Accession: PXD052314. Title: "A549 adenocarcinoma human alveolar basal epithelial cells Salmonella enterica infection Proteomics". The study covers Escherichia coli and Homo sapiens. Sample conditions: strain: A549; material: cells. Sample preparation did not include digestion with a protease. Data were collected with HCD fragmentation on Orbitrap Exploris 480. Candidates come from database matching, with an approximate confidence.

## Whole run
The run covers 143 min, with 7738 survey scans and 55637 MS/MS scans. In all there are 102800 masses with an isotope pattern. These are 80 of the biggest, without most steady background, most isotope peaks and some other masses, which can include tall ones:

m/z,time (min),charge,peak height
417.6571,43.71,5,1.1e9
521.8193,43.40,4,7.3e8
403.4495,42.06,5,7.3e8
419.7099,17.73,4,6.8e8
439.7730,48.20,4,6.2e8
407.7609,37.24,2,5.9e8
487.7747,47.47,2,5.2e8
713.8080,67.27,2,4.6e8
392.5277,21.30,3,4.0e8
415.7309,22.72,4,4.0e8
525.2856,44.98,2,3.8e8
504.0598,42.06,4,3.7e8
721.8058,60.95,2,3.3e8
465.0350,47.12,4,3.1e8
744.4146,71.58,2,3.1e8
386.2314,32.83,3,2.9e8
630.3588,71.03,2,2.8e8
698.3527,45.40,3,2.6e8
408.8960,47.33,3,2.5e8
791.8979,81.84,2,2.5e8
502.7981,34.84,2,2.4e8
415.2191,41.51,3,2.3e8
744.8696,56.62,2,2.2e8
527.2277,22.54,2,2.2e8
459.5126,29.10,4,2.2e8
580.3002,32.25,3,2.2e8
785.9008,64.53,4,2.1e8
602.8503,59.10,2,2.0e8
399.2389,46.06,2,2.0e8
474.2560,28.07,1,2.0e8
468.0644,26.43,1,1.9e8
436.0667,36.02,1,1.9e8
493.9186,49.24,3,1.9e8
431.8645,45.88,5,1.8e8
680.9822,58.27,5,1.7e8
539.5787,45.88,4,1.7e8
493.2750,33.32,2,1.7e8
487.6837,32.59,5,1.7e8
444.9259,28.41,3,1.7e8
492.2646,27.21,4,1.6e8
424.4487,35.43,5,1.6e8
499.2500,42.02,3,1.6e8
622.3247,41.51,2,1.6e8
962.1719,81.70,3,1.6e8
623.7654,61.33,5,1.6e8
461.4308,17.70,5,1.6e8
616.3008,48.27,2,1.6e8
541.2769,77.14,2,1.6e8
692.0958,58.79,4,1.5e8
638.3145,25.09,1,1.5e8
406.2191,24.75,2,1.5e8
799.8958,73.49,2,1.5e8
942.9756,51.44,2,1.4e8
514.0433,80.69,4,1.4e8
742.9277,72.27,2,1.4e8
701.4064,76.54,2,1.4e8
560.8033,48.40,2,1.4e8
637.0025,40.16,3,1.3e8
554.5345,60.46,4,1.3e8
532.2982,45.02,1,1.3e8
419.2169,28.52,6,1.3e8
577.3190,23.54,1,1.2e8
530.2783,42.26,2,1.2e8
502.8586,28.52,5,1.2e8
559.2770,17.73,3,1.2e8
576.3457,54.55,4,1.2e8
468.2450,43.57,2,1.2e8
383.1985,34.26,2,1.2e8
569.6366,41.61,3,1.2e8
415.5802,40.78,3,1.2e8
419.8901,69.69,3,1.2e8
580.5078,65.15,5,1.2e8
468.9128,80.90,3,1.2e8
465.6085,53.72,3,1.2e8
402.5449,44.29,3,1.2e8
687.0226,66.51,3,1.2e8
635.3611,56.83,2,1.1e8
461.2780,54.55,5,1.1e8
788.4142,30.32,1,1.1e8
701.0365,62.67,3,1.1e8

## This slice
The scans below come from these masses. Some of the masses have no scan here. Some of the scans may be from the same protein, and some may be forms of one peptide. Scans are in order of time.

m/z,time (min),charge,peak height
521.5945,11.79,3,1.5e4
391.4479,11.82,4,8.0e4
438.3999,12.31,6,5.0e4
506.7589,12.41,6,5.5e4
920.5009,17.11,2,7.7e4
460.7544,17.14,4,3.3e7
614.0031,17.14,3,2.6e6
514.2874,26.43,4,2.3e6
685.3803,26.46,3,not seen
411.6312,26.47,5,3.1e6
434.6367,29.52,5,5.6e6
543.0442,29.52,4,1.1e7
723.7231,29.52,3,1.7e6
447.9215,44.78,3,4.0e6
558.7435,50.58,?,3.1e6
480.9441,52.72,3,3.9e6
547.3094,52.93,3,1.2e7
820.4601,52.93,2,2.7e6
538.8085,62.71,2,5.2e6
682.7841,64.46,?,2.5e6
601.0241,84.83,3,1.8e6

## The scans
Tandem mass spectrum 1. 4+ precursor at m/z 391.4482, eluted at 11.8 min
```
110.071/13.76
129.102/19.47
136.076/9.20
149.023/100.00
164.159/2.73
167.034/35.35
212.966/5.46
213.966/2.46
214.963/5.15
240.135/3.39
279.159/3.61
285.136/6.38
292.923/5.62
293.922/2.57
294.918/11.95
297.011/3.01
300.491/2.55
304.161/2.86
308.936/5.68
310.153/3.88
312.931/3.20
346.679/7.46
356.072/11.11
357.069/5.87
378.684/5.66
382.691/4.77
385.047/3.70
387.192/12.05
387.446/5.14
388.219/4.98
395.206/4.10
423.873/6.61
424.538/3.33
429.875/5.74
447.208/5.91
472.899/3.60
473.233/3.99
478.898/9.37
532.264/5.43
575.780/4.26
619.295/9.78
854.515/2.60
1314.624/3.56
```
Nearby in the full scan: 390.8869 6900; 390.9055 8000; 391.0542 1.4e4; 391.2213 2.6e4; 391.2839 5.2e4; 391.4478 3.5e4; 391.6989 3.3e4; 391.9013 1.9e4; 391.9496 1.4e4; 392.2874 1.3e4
Peak assignments: y3 +RGY = 395.206, y4 +H = 532.264, y5 +S = 619.295, y5^2 = 310.153, y6^2 +H = 378.684, y7^2 +H = 447.208, y9^2 +EK = 575.780, y10^3 +H = 429.875, y11^3 +F = 478.898, precursor-NH3^4 = 387.192, immonium H = 110.071, immonium Y = 136.076, precursor-NH3^4 iso1 = 387.446
Potential peptides:
1. KFHEKHHSHRGY, probability 0.99
From: Histatin-3 (HTN3, P15516)

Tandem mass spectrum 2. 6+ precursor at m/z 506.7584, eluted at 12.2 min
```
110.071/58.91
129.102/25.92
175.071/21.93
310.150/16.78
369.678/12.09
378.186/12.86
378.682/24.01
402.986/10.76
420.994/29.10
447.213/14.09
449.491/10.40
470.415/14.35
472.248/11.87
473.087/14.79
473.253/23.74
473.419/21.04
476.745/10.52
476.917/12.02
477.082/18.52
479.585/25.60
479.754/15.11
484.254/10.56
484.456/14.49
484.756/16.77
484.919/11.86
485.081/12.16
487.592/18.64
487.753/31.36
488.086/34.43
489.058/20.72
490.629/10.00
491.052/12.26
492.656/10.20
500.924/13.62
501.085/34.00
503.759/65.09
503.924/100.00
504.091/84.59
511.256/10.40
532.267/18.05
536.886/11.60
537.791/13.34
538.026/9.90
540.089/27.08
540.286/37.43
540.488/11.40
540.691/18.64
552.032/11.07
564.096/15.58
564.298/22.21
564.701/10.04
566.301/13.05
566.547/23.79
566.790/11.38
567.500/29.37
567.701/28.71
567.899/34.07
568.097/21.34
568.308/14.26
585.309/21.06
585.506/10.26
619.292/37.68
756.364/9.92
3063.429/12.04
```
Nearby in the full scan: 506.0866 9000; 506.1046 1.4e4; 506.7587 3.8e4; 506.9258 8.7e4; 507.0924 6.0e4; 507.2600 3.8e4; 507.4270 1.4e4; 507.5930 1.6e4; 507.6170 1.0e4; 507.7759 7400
Compared with scan 1, this peptide measures about 1472.74 Da heavier. Recurring here: scan 1's y4, y5, y5^2, y6^2 and y7^2.
Peak assignments: y4 = 532.267, y5 +S = 619.292, y5^2 = 310.150, y6 +H = 756.364, y6^2 = 378.682, y7^2 +H = 447.213, y8^2 +K = 511.256, y22^6 = 473.087, y23^6 +S = 487.592, y6-H2O^2 = 369.678, a2 = 175.071, precursor-H2O^6 = 503.759, precursor-NH3^6 = 503.924, immonium H = 110.071, y22^6 iso1 = 473.253, y22^6 iso2 = 473.419, precursor-NH3^6 iso1 = 504.091
Potential peptides:
1. DSHAKRHHGYKRKFHEKHHSHRGY, probability 0.60
From: Histatin-3 (HTN3, P15516), if the peptide is right

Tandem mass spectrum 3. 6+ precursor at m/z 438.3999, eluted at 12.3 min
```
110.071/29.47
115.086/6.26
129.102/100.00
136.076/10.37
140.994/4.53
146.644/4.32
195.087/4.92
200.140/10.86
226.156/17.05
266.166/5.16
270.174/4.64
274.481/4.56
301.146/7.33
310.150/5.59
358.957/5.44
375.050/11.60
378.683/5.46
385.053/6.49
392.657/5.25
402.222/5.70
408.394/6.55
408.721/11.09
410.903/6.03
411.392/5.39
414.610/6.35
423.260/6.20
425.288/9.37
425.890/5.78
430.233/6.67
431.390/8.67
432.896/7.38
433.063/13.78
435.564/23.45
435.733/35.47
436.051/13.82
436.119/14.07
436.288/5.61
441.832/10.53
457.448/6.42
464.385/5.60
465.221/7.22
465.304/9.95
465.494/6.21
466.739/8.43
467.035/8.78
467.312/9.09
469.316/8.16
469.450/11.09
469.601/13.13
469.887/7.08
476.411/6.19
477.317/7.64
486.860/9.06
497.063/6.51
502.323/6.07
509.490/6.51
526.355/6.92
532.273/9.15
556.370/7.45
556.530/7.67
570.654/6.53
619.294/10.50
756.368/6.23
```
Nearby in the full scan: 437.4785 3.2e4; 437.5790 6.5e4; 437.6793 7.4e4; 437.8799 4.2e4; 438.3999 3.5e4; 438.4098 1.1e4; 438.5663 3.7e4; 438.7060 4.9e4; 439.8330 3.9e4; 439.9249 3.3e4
Against scan 1, the neutral mass is about 1062.59 Da heavier. Shared peaks include scan 1's y5, y5^2 and y6^2.
Peak assignments: y5 = 619.294, y5^2 = 310.150, y6 +H = 756.368, y6^2 = 378.683, y5-H2O^2 = 301.146, precursor-NH3^6 = 435.564, immonium H = 110.071, immonium Y = 136.076, precursor-NH3^6 iso1 = 435.733
Potential peptides:
1. KRHHGYKRKFHEKHHSHRGY, probability 0.60
From: Histatin-3 (HTN3, P15516), if the peptide is right

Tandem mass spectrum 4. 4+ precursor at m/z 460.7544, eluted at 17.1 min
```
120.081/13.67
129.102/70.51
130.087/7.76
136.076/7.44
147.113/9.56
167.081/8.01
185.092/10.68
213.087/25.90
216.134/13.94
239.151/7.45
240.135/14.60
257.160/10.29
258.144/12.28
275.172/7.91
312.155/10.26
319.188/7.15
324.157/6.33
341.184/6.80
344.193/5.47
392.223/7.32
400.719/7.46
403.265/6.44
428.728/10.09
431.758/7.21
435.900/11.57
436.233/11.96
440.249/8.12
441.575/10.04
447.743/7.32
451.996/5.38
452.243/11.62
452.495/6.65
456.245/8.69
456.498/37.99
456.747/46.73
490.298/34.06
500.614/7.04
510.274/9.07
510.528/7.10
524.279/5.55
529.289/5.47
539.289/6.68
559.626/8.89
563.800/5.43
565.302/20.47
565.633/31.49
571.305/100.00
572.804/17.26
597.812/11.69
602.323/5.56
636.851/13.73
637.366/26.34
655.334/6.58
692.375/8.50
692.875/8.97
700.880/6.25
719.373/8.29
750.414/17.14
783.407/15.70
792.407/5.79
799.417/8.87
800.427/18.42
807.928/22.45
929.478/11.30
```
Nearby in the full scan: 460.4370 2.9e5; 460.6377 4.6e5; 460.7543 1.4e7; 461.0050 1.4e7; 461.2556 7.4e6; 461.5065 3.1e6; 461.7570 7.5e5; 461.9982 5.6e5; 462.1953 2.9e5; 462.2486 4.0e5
Peak assignments: y1 +K = 147.113, y2 +Q = 275.172, y3 +K = 403.265, y4 +S = 490.298, y5 +F = 637.366, y5^2 = 319.188, y6 +Y = 800.427, y6^2 = 400.719, y7 +E = 929.478, y8^2 +K = 529.289, y9^2 +S = 572.804, y10^2 +K = 636.851, y11^2 +Q = 700.880, y12^2 +V = 750.414, y12^3 = 500.614, y13^2 +D = 807.928, y14^3 +P = 571.305, y14^4 = 428.728, b3 +KPD = 341.184, b4 +V = 440.249, b7^2 +QKS = 392.223, b10^2 +KEY = 602.323, b12^2 +FS = 719.373, b14^3 +KQ = 565.302, y1-H2O = 129.102, y1-NH3 = 130.087, y2-H2O = 257.160, y2-NH3 = 258.144, y9-H2O^2 = 563.800, y11-NH3^2 = 692.375, y13-NH3^2 = 799.417, b3-NH3 = 324.157, precursor-NH3^4 = 456.498, int(PD-CO) = 185.092, int(PD) = 213.087, int(KS) = 216.134, int(PDV) = 312.155, int(QKS) = 344.193, immonium F = 120.081, immonium Y = 136.076, precursor-NH3^4 iso1 = 456.747, b14^3 iso1 = 565.633, y11-NH3^2 iso1 = 692.875
Potential peptides:
1. KPDVQKSKEYFSKQK, probability 0.99
From: Peroxiredoxin-1 (PRDX1, Q06830)

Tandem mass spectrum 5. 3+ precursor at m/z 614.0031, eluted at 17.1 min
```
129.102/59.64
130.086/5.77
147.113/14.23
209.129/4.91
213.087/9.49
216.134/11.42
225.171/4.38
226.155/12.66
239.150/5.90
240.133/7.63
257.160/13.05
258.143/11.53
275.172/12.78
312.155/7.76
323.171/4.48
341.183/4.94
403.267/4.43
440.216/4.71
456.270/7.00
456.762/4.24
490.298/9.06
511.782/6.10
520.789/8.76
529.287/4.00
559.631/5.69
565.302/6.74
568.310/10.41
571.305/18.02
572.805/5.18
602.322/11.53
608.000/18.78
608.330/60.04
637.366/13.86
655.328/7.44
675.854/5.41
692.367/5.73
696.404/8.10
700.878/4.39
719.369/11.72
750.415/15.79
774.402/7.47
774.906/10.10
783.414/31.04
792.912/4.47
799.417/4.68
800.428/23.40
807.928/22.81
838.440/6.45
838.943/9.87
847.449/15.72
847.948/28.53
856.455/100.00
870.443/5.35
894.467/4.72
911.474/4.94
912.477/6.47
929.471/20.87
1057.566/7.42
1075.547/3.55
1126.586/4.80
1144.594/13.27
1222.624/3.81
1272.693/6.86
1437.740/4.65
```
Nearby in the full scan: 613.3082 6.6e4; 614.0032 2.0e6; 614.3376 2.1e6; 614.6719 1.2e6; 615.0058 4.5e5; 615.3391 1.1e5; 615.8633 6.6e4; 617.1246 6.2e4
The same neutral mass as scan 4, at another charge and at about the same time. The peaks in common include that scan's y6, y7, y8^2, y9^2, y11^2, y12^2, y13^2 and y14^3.
Peak assignments: y1 +K = 147.113, y2 +Q = 275.172, y3 +K = 403.267, y4 +S = 490.298, y5 +F = 637.366, y6 +Y = 800.428, y7 +E = 929.471, y8 +K = 1057.566, y8^2 = 529.287, y9 +S = 1144.594, y9^2 = 572.805, y10 +K = 1272.693, y11^2 +Q = 700.878, y12^2 +V = 750.415, y13^2 +D = 807.928, y14^2 +P = 856.455, y14^3 = 571.305, b2 +KP = 226.155, b3 +D = 341.183, b5 +VQ = 568.310, b6 +K = 696.404, b8^2 +SK = 456.270, b9^2 +E = 520.789, b10^2 +Y = 602.322, b11^2 +F = 675.854, b12 +S = 1437.740, b12^2 = 719.369, b13^2 +K = 783.414, b14^2 +Q = 847.449, y1-H2O = 129.102, y1-NH3 = 130.086, y2-H2O = 257.160, y2-NH3 = 258.143, y9-H2O = 1126.586, y11-NH3^2 = 692.367, y13-NH3^2 = 799.417, y14-NH3^2 = 847.948, b2-NH3 = 209.129, b3-H2O = 323.171, b9-H2O^2 = 511.782, b13-NH3^2 = 774.906, b14-H2O^2 = 838.440, b14-NH3^2 = 838.943, precursor-H2O^3 = 608.000, precursor-NH3^3 = 608.330, int(PD) = 213.087, int(KS) = 216.134, int(PDV) = 312.155, int(PDVQ) = 440.216
Potential peptides:
1. KPDVQKSKEYFSKQK, probability 0.99
From: Peroxiredoxin-1 (PRDX1, Q06830)

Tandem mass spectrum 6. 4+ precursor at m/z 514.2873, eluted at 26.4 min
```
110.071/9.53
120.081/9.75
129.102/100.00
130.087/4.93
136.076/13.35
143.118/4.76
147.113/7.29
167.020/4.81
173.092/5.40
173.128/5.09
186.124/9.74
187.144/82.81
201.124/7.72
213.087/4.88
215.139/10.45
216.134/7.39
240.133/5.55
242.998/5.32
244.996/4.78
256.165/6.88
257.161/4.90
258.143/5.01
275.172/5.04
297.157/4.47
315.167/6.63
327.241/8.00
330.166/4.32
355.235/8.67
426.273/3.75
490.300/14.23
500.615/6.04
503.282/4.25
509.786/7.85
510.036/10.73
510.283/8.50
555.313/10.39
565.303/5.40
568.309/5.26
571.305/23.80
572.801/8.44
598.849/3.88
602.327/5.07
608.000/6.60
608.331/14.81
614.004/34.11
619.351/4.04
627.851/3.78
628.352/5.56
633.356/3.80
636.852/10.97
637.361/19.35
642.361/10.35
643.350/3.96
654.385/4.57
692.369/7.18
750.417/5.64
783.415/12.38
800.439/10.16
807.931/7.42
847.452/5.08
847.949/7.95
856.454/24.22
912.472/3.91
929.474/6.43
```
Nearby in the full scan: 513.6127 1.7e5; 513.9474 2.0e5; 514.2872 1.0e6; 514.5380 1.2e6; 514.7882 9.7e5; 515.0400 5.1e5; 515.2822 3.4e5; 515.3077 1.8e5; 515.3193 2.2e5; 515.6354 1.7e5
Compared with scan 4, the neutral mass is about 214.13 Da heavier. The peaks in common include scan 4's y6, y7, y9^2, y10^2, y12^2, y12^3, y13^2 and y14^3. Shifted by that mass: scan 4's b3 to 555.313 (b5 here), b4 to 654.385 (b6 here).
Peak assignments: y1 +K = 147.113, y2 +Q = 275.172, y4 +SK = 490.300, y5 +F = 637.361, y6 +Y = 800.439, y7 +E = 929.474, y9^2 +SK = 572.801, y10^2 +K = 636.852, y12^2 +VQ = 750.417, y12^3 = 500.615, y13^2 +D = 807.931, y14^2 +P = 856.454, y14^3 = 571.305, y15^3 +K = 614.004, b2 +TI = 215.139, b5 +KPD = 555.313, b6 +V = 654.385, b11^2 = 627.851, y1-H2O = 129.102, y1-NH3 = 130.087, y2-H2O = 257.161, y2-NH3 = 258.143, y5-H2O = 619.351, y11-NH3^2 = 692.369, y14-H2O^2 = 847.452, y14-NH3^2 = 847.949, a2 = 187.144, precursor-H2O^4 = 509.786, precursor-NH3^4 = 510.036, int(PD) = 213.087, int(KS) = 216.134, int(PDVQK) = 568.309, immonium F = 120.081, immonium Y = 136.076, precursor-NH3^4 iso1 = 510.283, b11^2 iso1 = 628.352
Potential peptides:
1. TIKPDVQKSKEYFSKQK, probability 0.99
From: Peroxiredoxin-1 (PRDX1, Q06830)

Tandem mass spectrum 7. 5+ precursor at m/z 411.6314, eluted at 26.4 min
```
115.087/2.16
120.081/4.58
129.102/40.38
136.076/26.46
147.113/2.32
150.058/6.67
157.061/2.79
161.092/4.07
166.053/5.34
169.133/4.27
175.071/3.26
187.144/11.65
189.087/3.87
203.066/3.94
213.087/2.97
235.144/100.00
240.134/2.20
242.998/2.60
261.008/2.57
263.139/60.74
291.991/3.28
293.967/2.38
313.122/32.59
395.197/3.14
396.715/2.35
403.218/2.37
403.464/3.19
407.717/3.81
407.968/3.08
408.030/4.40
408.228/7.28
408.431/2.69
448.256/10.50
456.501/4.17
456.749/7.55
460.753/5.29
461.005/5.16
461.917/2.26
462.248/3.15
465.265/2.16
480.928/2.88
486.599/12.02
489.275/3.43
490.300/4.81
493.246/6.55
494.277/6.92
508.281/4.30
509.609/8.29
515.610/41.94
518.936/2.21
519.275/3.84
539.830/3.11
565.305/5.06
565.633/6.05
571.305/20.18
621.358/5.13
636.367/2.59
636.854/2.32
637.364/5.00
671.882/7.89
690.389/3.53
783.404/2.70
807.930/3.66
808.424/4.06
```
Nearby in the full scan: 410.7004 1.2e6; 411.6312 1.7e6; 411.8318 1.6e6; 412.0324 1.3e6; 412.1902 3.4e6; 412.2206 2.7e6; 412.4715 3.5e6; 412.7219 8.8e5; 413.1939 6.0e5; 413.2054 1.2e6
The same neutral mass as scan 6, in a different charge state and at about the same time. Shared peaks include that scan's y1, y4, y5, y10^2, y13^2 and y14^3.
Peak assignments: y1 +K = 147.113, y4 +SKQ = 490.300, y5 +F = 637.364, y10^2 = 636.854, y13^2 +DVQ = 807.930, y14^3 +P = 571.305, y1-H2O = 129.102, y6-NH3 = 783.404, b6-H2O = 636.367, a2 = 187.144, precursor-H2O^5 = 408.030, precursor-NH3^5 = 408.228, immonium F = 120.081, immonium Y = 136.076, precursor-NH3^5 iso1 = 408.431
Potential peptides:
1. TIKPDVQKSKEYFSKQK, probability 0.90
From: Peroxiredoxin-1 (PRDX1, Q06830)

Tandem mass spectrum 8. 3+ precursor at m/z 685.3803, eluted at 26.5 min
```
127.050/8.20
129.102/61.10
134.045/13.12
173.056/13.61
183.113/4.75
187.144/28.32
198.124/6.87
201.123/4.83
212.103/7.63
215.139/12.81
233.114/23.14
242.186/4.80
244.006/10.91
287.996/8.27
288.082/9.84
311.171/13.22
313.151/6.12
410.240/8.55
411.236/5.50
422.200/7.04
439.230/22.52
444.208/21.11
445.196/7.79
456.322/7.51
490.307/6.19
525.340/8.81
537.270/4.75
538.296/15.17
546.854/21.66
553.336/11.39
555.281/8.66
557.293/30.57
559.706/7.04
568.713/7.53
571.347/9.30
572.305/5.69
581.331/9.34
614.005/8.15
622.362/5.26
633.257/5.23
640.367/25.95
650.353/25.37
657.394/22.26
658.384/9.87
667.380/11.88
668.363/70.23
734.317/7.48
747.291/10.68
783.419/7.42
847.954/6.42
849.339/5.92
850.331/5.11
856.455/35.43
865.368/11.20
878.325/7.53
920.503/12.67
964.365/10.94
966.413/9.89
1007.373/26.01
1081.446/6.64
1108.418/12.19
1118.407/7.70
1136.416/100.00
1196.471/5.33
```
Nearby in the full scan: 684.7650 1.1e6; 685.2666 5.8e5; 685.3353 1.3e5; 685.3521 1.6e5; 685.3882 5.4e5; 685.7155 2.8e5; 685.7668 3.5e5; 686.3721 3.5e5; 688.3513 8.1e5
Same neutral mass as scan 6, in a different charge state and at about the same time. Shared peaks include that scan's b2, y4, y14^2 and y15^3.
Peak assignments: y4 = 490.307, y14^2 = 856.455, y15^2 +K = 920.503, y15^3 = 614.005, b2 +TI = 215.139, y1-H2O = 129.102, y14-NH3^2 = 847.954, b5-NH3 = 538.296, a2 = 187.144
Potential peptides:
1. TIKPDVQKSKEYFSKQK, probability 0.60
From: Peroxiredoxin-1 (PRDX1, Q06830), if the peptide is right
Looks chimeric with: GDDDTSRMEEVD (2+, m/z 684.76): y1 = 134.045, b2 = 173.056, y2 = 233.114, b3 = 288.082, b7 = 747.291, y7 = 865.368, b8 = 878.325, y8 = 966.413, b9 = 1007.373, y9 = 1081.446, b10 = 1136.416, y10 = 1196.471

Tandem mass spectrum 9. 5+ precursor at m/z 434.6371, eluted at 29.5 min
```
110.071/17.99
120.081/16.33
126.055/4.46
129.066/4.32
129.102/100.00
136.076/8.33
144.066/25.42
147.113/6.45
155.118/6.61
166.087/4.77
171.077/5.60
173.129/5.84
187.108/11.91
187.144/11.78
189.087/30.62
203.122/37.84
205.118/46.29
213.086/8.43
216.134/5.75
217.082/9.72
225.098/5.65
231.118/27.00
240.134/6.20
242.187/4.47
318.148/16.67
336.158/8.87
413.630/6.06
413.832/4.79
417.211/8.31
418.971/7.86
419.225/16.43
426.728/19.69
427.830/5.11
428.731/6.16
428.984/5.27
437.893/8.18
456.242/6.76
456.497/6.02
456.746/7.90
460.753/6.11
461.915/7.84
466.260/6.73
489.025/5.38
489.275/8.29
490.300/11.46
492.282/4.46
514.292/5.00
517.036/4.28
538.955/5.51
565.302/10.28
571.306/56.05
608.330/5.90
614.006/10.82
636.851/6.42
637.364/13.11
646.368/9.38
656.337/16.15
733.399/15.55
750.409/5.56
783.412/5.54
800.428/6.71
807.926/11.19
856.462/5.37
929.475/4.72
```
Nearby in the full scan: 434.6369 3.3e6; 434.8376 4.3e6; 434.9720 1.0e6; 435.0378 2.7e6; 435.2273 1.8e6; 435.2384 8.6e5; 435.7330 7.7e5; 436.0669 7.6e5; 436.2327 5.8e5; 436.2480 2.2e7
Relative to scan 7, this peptide measures about 115.03 Da heavier. Recurring here: scan 7's y1, y4, y5, y10^2, y13^2 and y14^3.
Peak assignments: y1 +K = 147.113, y4 +SKQ = 490.300, y5 +F = 637.364, y6 +Y = 800.428, y7 +E = 929.475, y10^2 +KSK = 636.851, y12^2 +VQ = 750.409, y13^2 +D = 807.926, y13^3 = 538.955, y14^2 +P = 856.462, y14^3 = 571.306, y15^3 +K = 614.006, b2 +DT = 217.082, y1-H2O = 129.102, y6-NH3 = 783.412, y7-H2O^2 = 456.242, a2 = 189.087, immonium F = 120.081, immonium Y = 136.076
Potential peptides:
1. DTIKPDVQKSKEYFSKQK, probability 0.99
From: Peroxiredoxin-1 (PRDX1, Q06830)

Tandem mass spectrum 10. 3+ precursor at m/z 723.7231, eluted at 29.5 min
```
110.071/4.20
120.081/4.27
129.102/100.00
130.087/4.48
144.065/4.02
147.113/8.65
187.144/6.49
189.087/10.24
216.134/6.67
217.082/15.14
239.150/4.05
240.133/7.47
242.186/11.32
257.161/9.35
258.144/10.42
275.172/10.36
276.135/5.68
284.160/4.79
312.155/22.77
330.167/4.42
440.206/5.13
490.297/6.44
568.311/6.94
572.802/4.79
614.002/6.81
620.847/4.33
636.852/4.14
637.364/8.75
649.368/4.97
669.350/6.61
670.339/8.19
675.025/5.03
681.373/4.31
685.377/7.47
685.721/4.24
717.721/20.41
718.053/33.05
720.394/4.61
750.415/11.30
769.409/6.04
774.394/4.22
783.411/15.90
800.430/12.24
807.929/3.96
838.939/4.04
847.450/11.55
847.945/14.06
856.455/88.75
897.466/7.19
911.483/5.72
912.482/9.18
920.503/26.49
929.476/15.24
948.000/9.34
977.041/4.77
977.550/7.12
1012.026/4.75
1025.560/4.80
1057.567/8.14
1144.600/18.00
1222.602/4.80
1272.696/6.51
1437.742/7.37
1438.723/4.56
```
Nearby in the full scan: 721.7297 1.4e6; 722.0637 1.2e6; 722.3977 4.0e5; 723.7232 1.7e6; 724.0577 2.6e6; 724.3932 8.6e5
Same neutral mass as scan 9, at another charge and at about the same time. Shared peaks include scan 9's y5, y6, y7, y10^2, y12^2, y13^2, y14^2 and y15^3.
Peak assignments: y1 +K = 147.113, y2 +Q = 275.172, y4 +SK = 490.297, y5 +F = 637.364, y6 +Y = 800.430, y7 +E = 929.476, y8 +K = 1057.567, y9 +S = 1144.600, y9^2 = 572.802, y10 +K = 1272.696, y10^2 = 636.852, y12^2 +VQ = 750.415, y13^2 +D = 807.929, y14^2 +P = 856.455, y15^2 +K = 920.503, y15^3 = 614.002, y16^2 +I = 977.041, b2 +DT = 217.082, b3 +I = 330.167, b6 +KPD = 670.339, b7 +V = 769.409, b8 +Q = 897.466, b9 +K = 1025.560, b11^2 +SK = 620.847, b12^2 +E = 685.377, b16^2 = 948.000, b17^2 +Q = 1012.026, y1-H2O = 129.102, y1-NH3 = 130.087, y2-H2O = 257.161, y2-NH3 = 258.144, y6-NH3 = 783.411, y14-H2O^2 = 847.450, y14-NH3^2 = 847.945, b3-H2O = 312.155, a2 = 189.087, precursor-H2O^3 = 717.721, precursor-NH3^3 = 718.053, int(KS) = 216.134, int(IK) = 242.186, int(PDVQK) = 568.311, immonium F = 120.081, y16^2 iso1 = 977.550
Potential peptides:
1. DTIKPDVQKSKEYFSKQK, probability 0.99
From: Peroxiredoxin-1 (PRDX1, Q06830)

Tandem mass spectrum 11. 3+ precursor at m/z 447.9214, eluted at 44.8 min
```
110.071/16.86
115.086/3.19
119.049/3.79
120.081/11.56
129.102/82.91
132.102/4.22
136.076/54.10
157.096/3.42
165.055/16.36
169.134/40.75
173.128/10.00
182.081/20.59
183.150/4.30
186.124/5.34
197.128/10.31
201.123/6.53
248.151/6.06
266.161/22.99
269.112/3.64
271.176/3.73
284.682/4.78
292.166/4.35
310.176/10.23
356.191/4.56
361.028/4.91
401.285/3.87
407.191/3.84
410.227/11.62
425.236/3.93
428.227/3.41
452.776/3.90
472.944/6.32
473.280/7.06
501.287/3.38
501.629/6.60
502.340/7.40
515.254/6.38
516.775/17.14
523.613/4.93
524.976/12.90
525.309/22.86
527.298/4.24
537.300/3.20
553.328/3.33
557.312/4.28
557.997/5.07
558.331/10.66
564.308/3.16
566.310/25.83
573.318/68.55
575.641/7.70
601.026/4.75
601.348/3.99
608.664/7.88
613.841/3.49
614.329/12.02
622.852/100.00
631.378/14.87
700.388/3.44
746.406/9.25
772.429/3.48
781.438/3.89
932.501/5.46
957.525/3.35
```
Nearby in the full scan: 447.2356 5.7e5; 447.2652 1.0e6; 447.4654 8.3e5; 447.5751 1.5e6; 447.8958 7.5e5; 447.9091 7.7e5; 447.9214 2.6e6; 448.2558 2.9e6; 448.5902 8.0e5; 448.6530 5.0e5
Peak assignments: y1 +L = 132.102, y3 +LR = 401.285, y4 +T = 502.340, y5 +E = 631.378, y6 +D = 746.406, y8 +SV = 932.501, y10^2 +GR = 573.318, y11^2 +V = 622.852, b2 +PV = 197.128, b7^2 = 356.191, y2-NH3 = 271.176, y10-H2O^2 = 564.308, y11-H2O^2 = 613.841, y11-NH3^2 = 614.329, a2 = 169.134
Potential peptides:
1. PVGRSVDETLRL, probability 0.99
From: Peroxiredoxin-1 (PRDX1, Q06830) (or a close relative)

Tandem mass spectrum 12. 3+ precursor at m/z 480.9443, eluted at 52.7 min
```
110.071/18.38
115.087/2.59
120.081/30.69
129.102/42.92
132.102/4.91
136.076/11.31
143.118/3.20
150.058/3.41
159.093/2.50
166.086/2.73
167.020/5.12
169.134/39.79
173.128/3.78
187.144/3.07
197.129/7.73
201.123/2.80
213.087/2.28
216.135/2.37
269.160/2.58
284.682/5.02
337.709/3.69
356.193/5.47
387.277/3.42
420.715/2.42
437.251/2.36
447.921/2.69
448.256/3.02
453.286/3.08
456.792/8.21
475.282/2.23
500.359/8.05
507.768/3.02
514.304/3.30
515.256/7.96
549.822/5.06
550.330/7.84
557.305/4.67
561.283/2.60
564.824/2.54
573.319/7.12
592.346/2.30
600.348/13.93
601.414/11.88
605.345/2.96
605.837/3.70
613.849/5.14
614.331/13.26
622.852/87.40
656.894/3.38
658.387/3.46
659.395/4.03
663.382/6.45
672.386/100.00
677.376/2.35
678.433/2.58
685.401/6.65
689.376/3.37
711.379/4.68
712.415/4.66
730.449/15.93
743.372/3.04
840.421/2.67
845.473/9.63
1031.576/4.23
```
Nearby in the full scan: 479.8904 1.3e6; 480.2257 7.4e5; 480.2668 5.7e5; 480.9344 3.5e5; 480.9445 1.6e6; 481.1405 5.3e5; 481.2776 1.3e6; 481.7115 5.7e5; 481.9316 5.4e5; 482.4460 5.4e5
Compared with scan 11, this peptide measures about 99.07 Da heavier. The peaks in common include scan 11's b2 and b7^2. Moved by the same mass: that scan's y3 to 500.359 (y4 here), y4 to 601.414 (y5 here), y5 to 730.449 (y6 here), y6 to 845.473 (y7 here), y8 to 1031.576 (y9 here).
Peak assignments: y3 +RLV = 387.277, y4 +L = 500.359, y5 +T = 601.414, y6 +E = 730.449, y7 +D = 845.473, y9 +SV = 1031.576, y11^2 +GR = 622.852, y12^2 +V = 672.386, b2 +PV = 197.129, b7 = 711.379, b7^2 = 356.193, b8 +E = 840.421, b8^2 = 420.715, b11^2 +TLR = 605.837, y11-H2O^2 = 613.849, y11-NH3^2 = 614.331, y12-H2O^2 = 663.382, a2 = 169.134
Potential peptides:
1. PVGRSVDETLRLV, probability 0.99
From: Peroxiredoxin-1 (PRDX1, Q06830) (or a close relative)

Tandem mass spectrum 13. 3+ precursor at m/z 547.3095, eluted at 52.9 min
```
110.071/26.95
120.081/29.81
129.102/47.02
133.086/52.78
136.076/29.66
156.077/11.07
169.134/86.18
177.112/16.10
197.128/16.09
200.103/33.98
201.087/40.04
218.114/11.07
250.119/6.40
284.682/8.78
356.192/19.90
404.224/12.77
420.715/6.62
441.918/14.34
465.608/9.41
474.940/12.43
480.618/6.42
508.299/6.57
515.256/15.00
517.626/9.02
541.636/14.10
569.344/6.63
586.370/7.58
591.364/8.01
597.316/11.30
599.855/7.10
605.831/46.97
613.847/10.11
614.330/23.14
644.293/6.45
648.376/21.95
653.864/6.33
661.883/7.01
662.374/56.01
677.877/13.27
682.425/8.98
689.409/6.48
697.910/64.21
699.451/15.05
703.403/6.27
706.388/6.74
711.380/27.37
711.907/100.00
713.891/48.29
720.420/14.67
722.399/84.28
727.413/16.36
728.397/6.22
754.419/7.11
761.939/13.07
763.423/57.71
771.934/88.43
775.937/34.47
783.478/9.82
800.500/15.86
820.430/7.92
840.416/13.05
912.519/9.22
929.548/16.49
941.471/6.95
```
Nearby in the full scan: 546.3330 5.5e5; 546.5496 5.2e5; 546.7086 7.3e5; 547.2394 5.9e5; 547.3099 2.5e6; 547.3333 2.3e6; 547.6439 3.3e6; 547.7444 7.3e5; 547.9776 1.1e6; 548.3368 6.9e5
Against scan 12, this peptide measures about 199.10 Da heavier. Shared peaks include scan 12's b2, b7, b7^2, b8, b8^2 and b11^2. Moved by the same mass, divided by the ion's charge: scan 12's y3 to 586.370 (y5 here), y4 to 699.451 (y6 here), y5 to 800.500 (y7 here), y6 to 929.548 (y8 here), y11^2 to 722.399 (y13^2 here).
Peak assignments: y2 +QA = 218.114, y5 +RLV = 586.370, y6 +L = 699.451, y7 +T = 800.500, y8 +E = 929.548, y13^2 = 722.399, y14^2 +V = 771.934, b2 +PV = 197.128, b7 = 711.380, b7^2 = 356.192, b8 +E = 840.416, b8^2 = 420.715, b9 +T = 941.471, b11^2 +LR = 605.831, b12^2 +L = 662.374, b13^2 +V = 711.907, b14^2 +Q = 775.937, y2-H2O = 200.103, y2-NH3 = 201.087, y5-NH3 = 569.344, y6-NH3 = 682.425, y7-NH3 = 783.478, y8-NH3 = 912.519, y13-NH3^2 = 713.891, y14-NH3^2 = 763.423, b11-NH3^2 = 597.316, b12-NH3^2 = 653.864, a2 = 169.134, precursor-NH3^3 = 541.636
Potential peptides:
1. PVGRSVDETLRLVQA, probability 0.99
From: Peroxiredoxin-1 (PRDX1, Q06830) (or a close relative)

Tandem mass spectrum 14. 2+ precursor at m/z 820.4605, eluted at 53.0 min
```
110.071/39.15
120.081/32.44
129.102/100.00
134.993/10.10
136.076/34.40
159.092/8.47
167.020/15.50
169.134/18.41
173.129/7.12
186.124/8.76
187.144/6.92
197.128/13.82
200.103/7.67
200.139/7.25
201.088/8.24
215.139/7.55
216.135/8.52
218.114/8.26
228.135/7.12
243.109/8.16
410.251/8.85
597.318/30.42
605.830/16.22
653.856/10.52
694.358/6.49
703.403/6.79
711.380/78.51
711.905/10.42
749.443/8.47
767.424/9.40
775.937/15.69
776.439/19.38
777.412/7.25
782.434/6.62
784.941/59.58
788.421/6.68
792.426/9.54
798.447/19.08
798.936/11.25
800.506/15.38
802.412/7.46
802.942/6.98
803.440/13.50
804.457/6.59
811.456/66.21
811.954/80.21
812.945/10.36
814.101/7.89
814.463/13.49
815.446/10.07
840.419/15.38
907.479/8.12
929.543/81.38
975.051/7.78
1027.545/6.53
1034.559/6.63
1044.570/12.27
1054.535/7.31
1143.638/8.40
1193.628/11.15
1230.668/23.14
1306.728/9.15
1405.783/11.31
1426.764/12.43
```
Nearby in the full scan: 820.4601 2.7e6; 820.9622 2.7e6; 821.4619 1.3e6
Same neutral mass as scan 13, at another charge and at about the same time. The peaks in common include scan 13's b7, b8, b11^2, b13^2, b14^2, y2, y7 and y8.
Peak assignments: y2 +QA = 218.114, y7 = 800.506, y8 +E = 929.543, y9 +D = 1044.570, y10 +V = 1143.638, y11 +S = 1230.668, b2 +PV = 197.128, b4 +GR = 410.251, b7 +SVD = 711.380, b8 +E = 840.419, b11^2 +TLR = 605.830, b13^2 +LV = 711.905, b14^2 +Q = 775.937, y2-H2O = 200.103, y2-NH3 = 201.088, y9-NH3 = 1027.545, y13-NH3 = 1426.764, b7-NH3 = 694.358, b11-NH3 = 1193.628, b11-NH3^2 = 597.318, b12-NH3^2 = 653.856, b13-NH3 = 1405.783, b14-NH3^2 = 767.424, a2 = 169.134, precursor-H2O^2 = 811.456, precursor-NH3^2 = 811.954, int(TL-CO) = 187.144, int(VQ-CO) = 200.139, int(TL) = 215.139, int(VQ) = 228.135, b14^2 iso1 = 776.439
Potential peptides:
1. PVGRSVDETLRLVQA, probability 0.99
From: Peroxiredoxin-1 (PRDX1, Q06830) (or a close relative)

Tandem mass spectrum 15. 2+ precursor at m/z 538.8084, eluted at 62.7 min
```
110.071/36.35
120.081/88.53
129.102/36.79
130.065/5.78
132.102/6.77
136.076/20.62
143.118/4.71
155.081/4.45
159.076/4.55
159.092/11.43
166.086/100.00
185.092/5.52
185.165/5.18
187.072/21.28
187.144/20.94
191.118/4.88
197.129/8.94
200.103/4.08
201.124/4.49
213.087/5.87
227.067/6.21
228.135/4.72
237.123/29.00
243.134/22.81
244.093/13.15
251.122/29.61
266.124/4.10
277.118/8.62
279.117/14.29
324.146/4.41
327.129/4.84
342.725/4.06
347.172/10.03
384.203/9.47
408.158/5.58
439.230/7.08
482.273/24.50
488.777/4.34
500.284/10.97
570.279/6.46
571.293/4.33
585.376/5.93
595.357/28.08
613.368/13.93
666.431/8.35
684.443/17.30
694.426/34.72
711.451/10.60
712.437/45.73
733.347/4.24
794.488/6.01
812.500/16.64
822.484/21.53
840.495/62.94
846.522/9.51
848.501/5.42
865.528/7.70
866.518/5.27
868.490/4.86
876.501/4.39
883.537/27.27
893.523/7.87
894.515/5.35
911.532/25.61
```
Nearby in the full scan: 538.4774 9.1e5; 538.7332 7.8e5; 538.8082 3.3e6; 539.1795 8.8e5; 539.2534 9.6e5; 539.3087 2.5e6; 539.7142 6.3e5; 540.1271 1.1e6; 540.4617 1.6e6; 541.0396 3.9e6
Peak assignments: y1 +F = 166.086, y2 +A = 237.123, y7 = 846.522, b4 = 500.284, b5 +L = 613.368, b6 +V = 712.437, b7 +Q = 840.495, b8 +A = 911.532, y3-H2O = 347.172, b2-H2O = 213.087, b4-H2O = 482.273, b5-H2O = 595.357, b6-H2O = 694.426, b7-H2O = 822.484, b8-H2O = 893.523, a5 = 585.376, a6 = 684.443, a7 = 812.500, a8 = 883.537, int(QA) = 200.103, int(VQ) = 228.135, immonium F = 120.081
Potential peptides:
1. ETLRLVQAF, probability 0.99
From: Peroxiredoxin-1 (PRDX1, Q06830) (or a close relative)

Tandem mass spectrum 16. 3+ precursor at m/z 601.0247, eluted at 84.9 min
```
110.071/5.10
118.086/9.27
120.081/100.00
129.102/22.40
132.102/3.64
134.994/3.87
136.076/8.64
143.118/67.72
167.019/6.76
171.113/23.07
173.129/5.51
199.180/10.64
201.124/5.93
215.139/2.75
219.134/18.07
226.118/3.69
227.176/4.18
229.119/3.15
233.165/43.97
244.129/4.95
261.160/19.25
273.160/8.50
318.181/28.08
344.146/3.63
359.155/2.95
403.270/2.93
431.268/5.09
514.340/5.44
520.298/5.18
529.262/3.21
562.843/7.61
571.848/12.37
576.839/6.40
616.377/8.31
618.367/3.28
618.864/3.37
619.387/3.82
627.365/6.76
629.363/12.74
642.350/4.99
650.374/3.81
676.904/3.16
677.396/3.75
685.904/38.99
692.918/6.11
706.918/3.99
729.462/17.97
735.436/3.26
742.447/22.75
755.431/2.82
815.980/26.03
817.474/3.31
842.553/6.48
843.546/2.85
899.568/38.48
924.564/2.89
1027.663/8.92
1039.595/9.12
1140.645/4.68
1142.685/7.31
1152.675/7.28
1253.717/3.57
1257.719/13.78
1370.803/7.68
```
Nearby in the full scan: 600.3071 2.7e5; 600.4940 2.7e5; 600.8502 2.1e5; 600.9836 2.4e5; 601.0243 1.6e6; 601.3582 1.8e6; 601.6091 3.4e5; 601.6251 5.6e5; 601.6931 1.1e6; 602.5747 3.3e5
Peak assignments: y1 +V = 118.086, y2 +T = 219.134, y5 +RQI = 616.377, y6 +L = 729.462, y7 +I = 842.553, y8 +G = 899.568, y9 +K = 1027.663, y9^2 = 514.340, y10 +D = 1142.685, y10^2 = 571.848, y11 +D = 1257.719, y11^2 = 629.363, y12 +I = 1370.803, y12^2 = 685.904, y13^2 +I = 742.447, y14^2 +F = 815.980, b2 +GL = 171.113, b3 +F = 318.181, b4 +I = 431.268, y2-H2O = 201.124, y10-H2O^2 = 562.843, y12-H2O^2 = 676.904, y12-NH3^2 = 677.396, a2 = 143.118, a4 = 403.270, int(II-CO) = 199.180, int(IT) = 215.139, int(II) = 227.176, int(ID) = 229.119, int(LF-CO) = 233.165, int(DK) = 244.129, int(LF) = 261.160, int(IDD) = 344.146, int(DDK) = 359.155, immonium F = 120.081
Potential peptides:
1. GLFIIDDKGILRQITV, probability 0.99
From: Peroxiredoxin-1 (PRDX1, Q06830)

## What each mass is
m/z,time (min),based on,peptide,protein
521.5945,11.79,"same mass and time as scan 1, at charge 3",KFHEKHHSHRGY,HTN3
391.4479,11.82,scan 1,KFHEKHHSHRGY,HTN3
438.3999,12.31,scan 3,KRHHGYKRKFHEKHHSHRGY (uncertain),"HTN3, if the peptide is right"
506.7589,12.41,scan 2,DSHAKRHHGYKRKFHEKHHSHRGY (uncertain),"HTN3, if the peptide is right"
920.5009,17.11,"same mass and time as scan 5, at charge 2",KPDVQKSKEYFSKQK,PRDX1
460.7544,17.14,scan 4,KPDVQKSKEYFSKQK,PRDX1
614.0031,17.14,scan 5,KPDVQKSKEYFSKQK,PRDX1
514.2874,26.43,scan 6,TIKPDVQKSKEYFSKQK,PRDX1
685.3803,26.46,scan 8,TIKPDVQKSKEYFSKQK (uncertain),"PRDX1, if the peptide is right"
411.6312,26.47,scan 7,TIKPDVQKSKEYFSKQK,PRDX1
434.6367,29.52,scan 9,DTIKPDVQKSKEYFSKQK,PRDX1
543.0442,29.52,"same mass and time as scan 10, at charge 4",DTIKPDVQKSKEYFSKQK,PRDX1
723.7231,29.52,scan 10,DTIKPDVQKSKEYFSKQK,PRDX1
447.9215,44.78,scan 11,PVGRSVDETLRL,PRDX1 (or a close relative)
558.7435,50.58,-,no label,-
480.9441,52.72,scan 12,PVGRSVDETLRLV,PRDX1 (or a close relative)
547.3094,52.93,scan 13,PVGRSVDETLRLVQA,PRDX1 (or a close relative)
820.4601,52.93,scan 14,PVGRSVDETLRLVQA,PRDX1 (or a close relative)
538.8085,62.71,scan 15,ETLRLVQAF,PRDX1 (or a close relative)
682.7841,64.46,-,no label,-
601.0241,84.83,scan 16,GLFIIDDKGILRQITV,PRDX1

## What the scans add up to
- Scans 4, 5, 6, 7, 9, 10, 11, 12, 13, 14, 15 and 16: 8 peptides of Peroxiredoxin-1 (PRDX1, Q06830). These scans cover residues 129-144, 148-163 and 182-199 of its 199 residues. 4 of the peptides could also come from a close relative. Scan 8 may belong here too.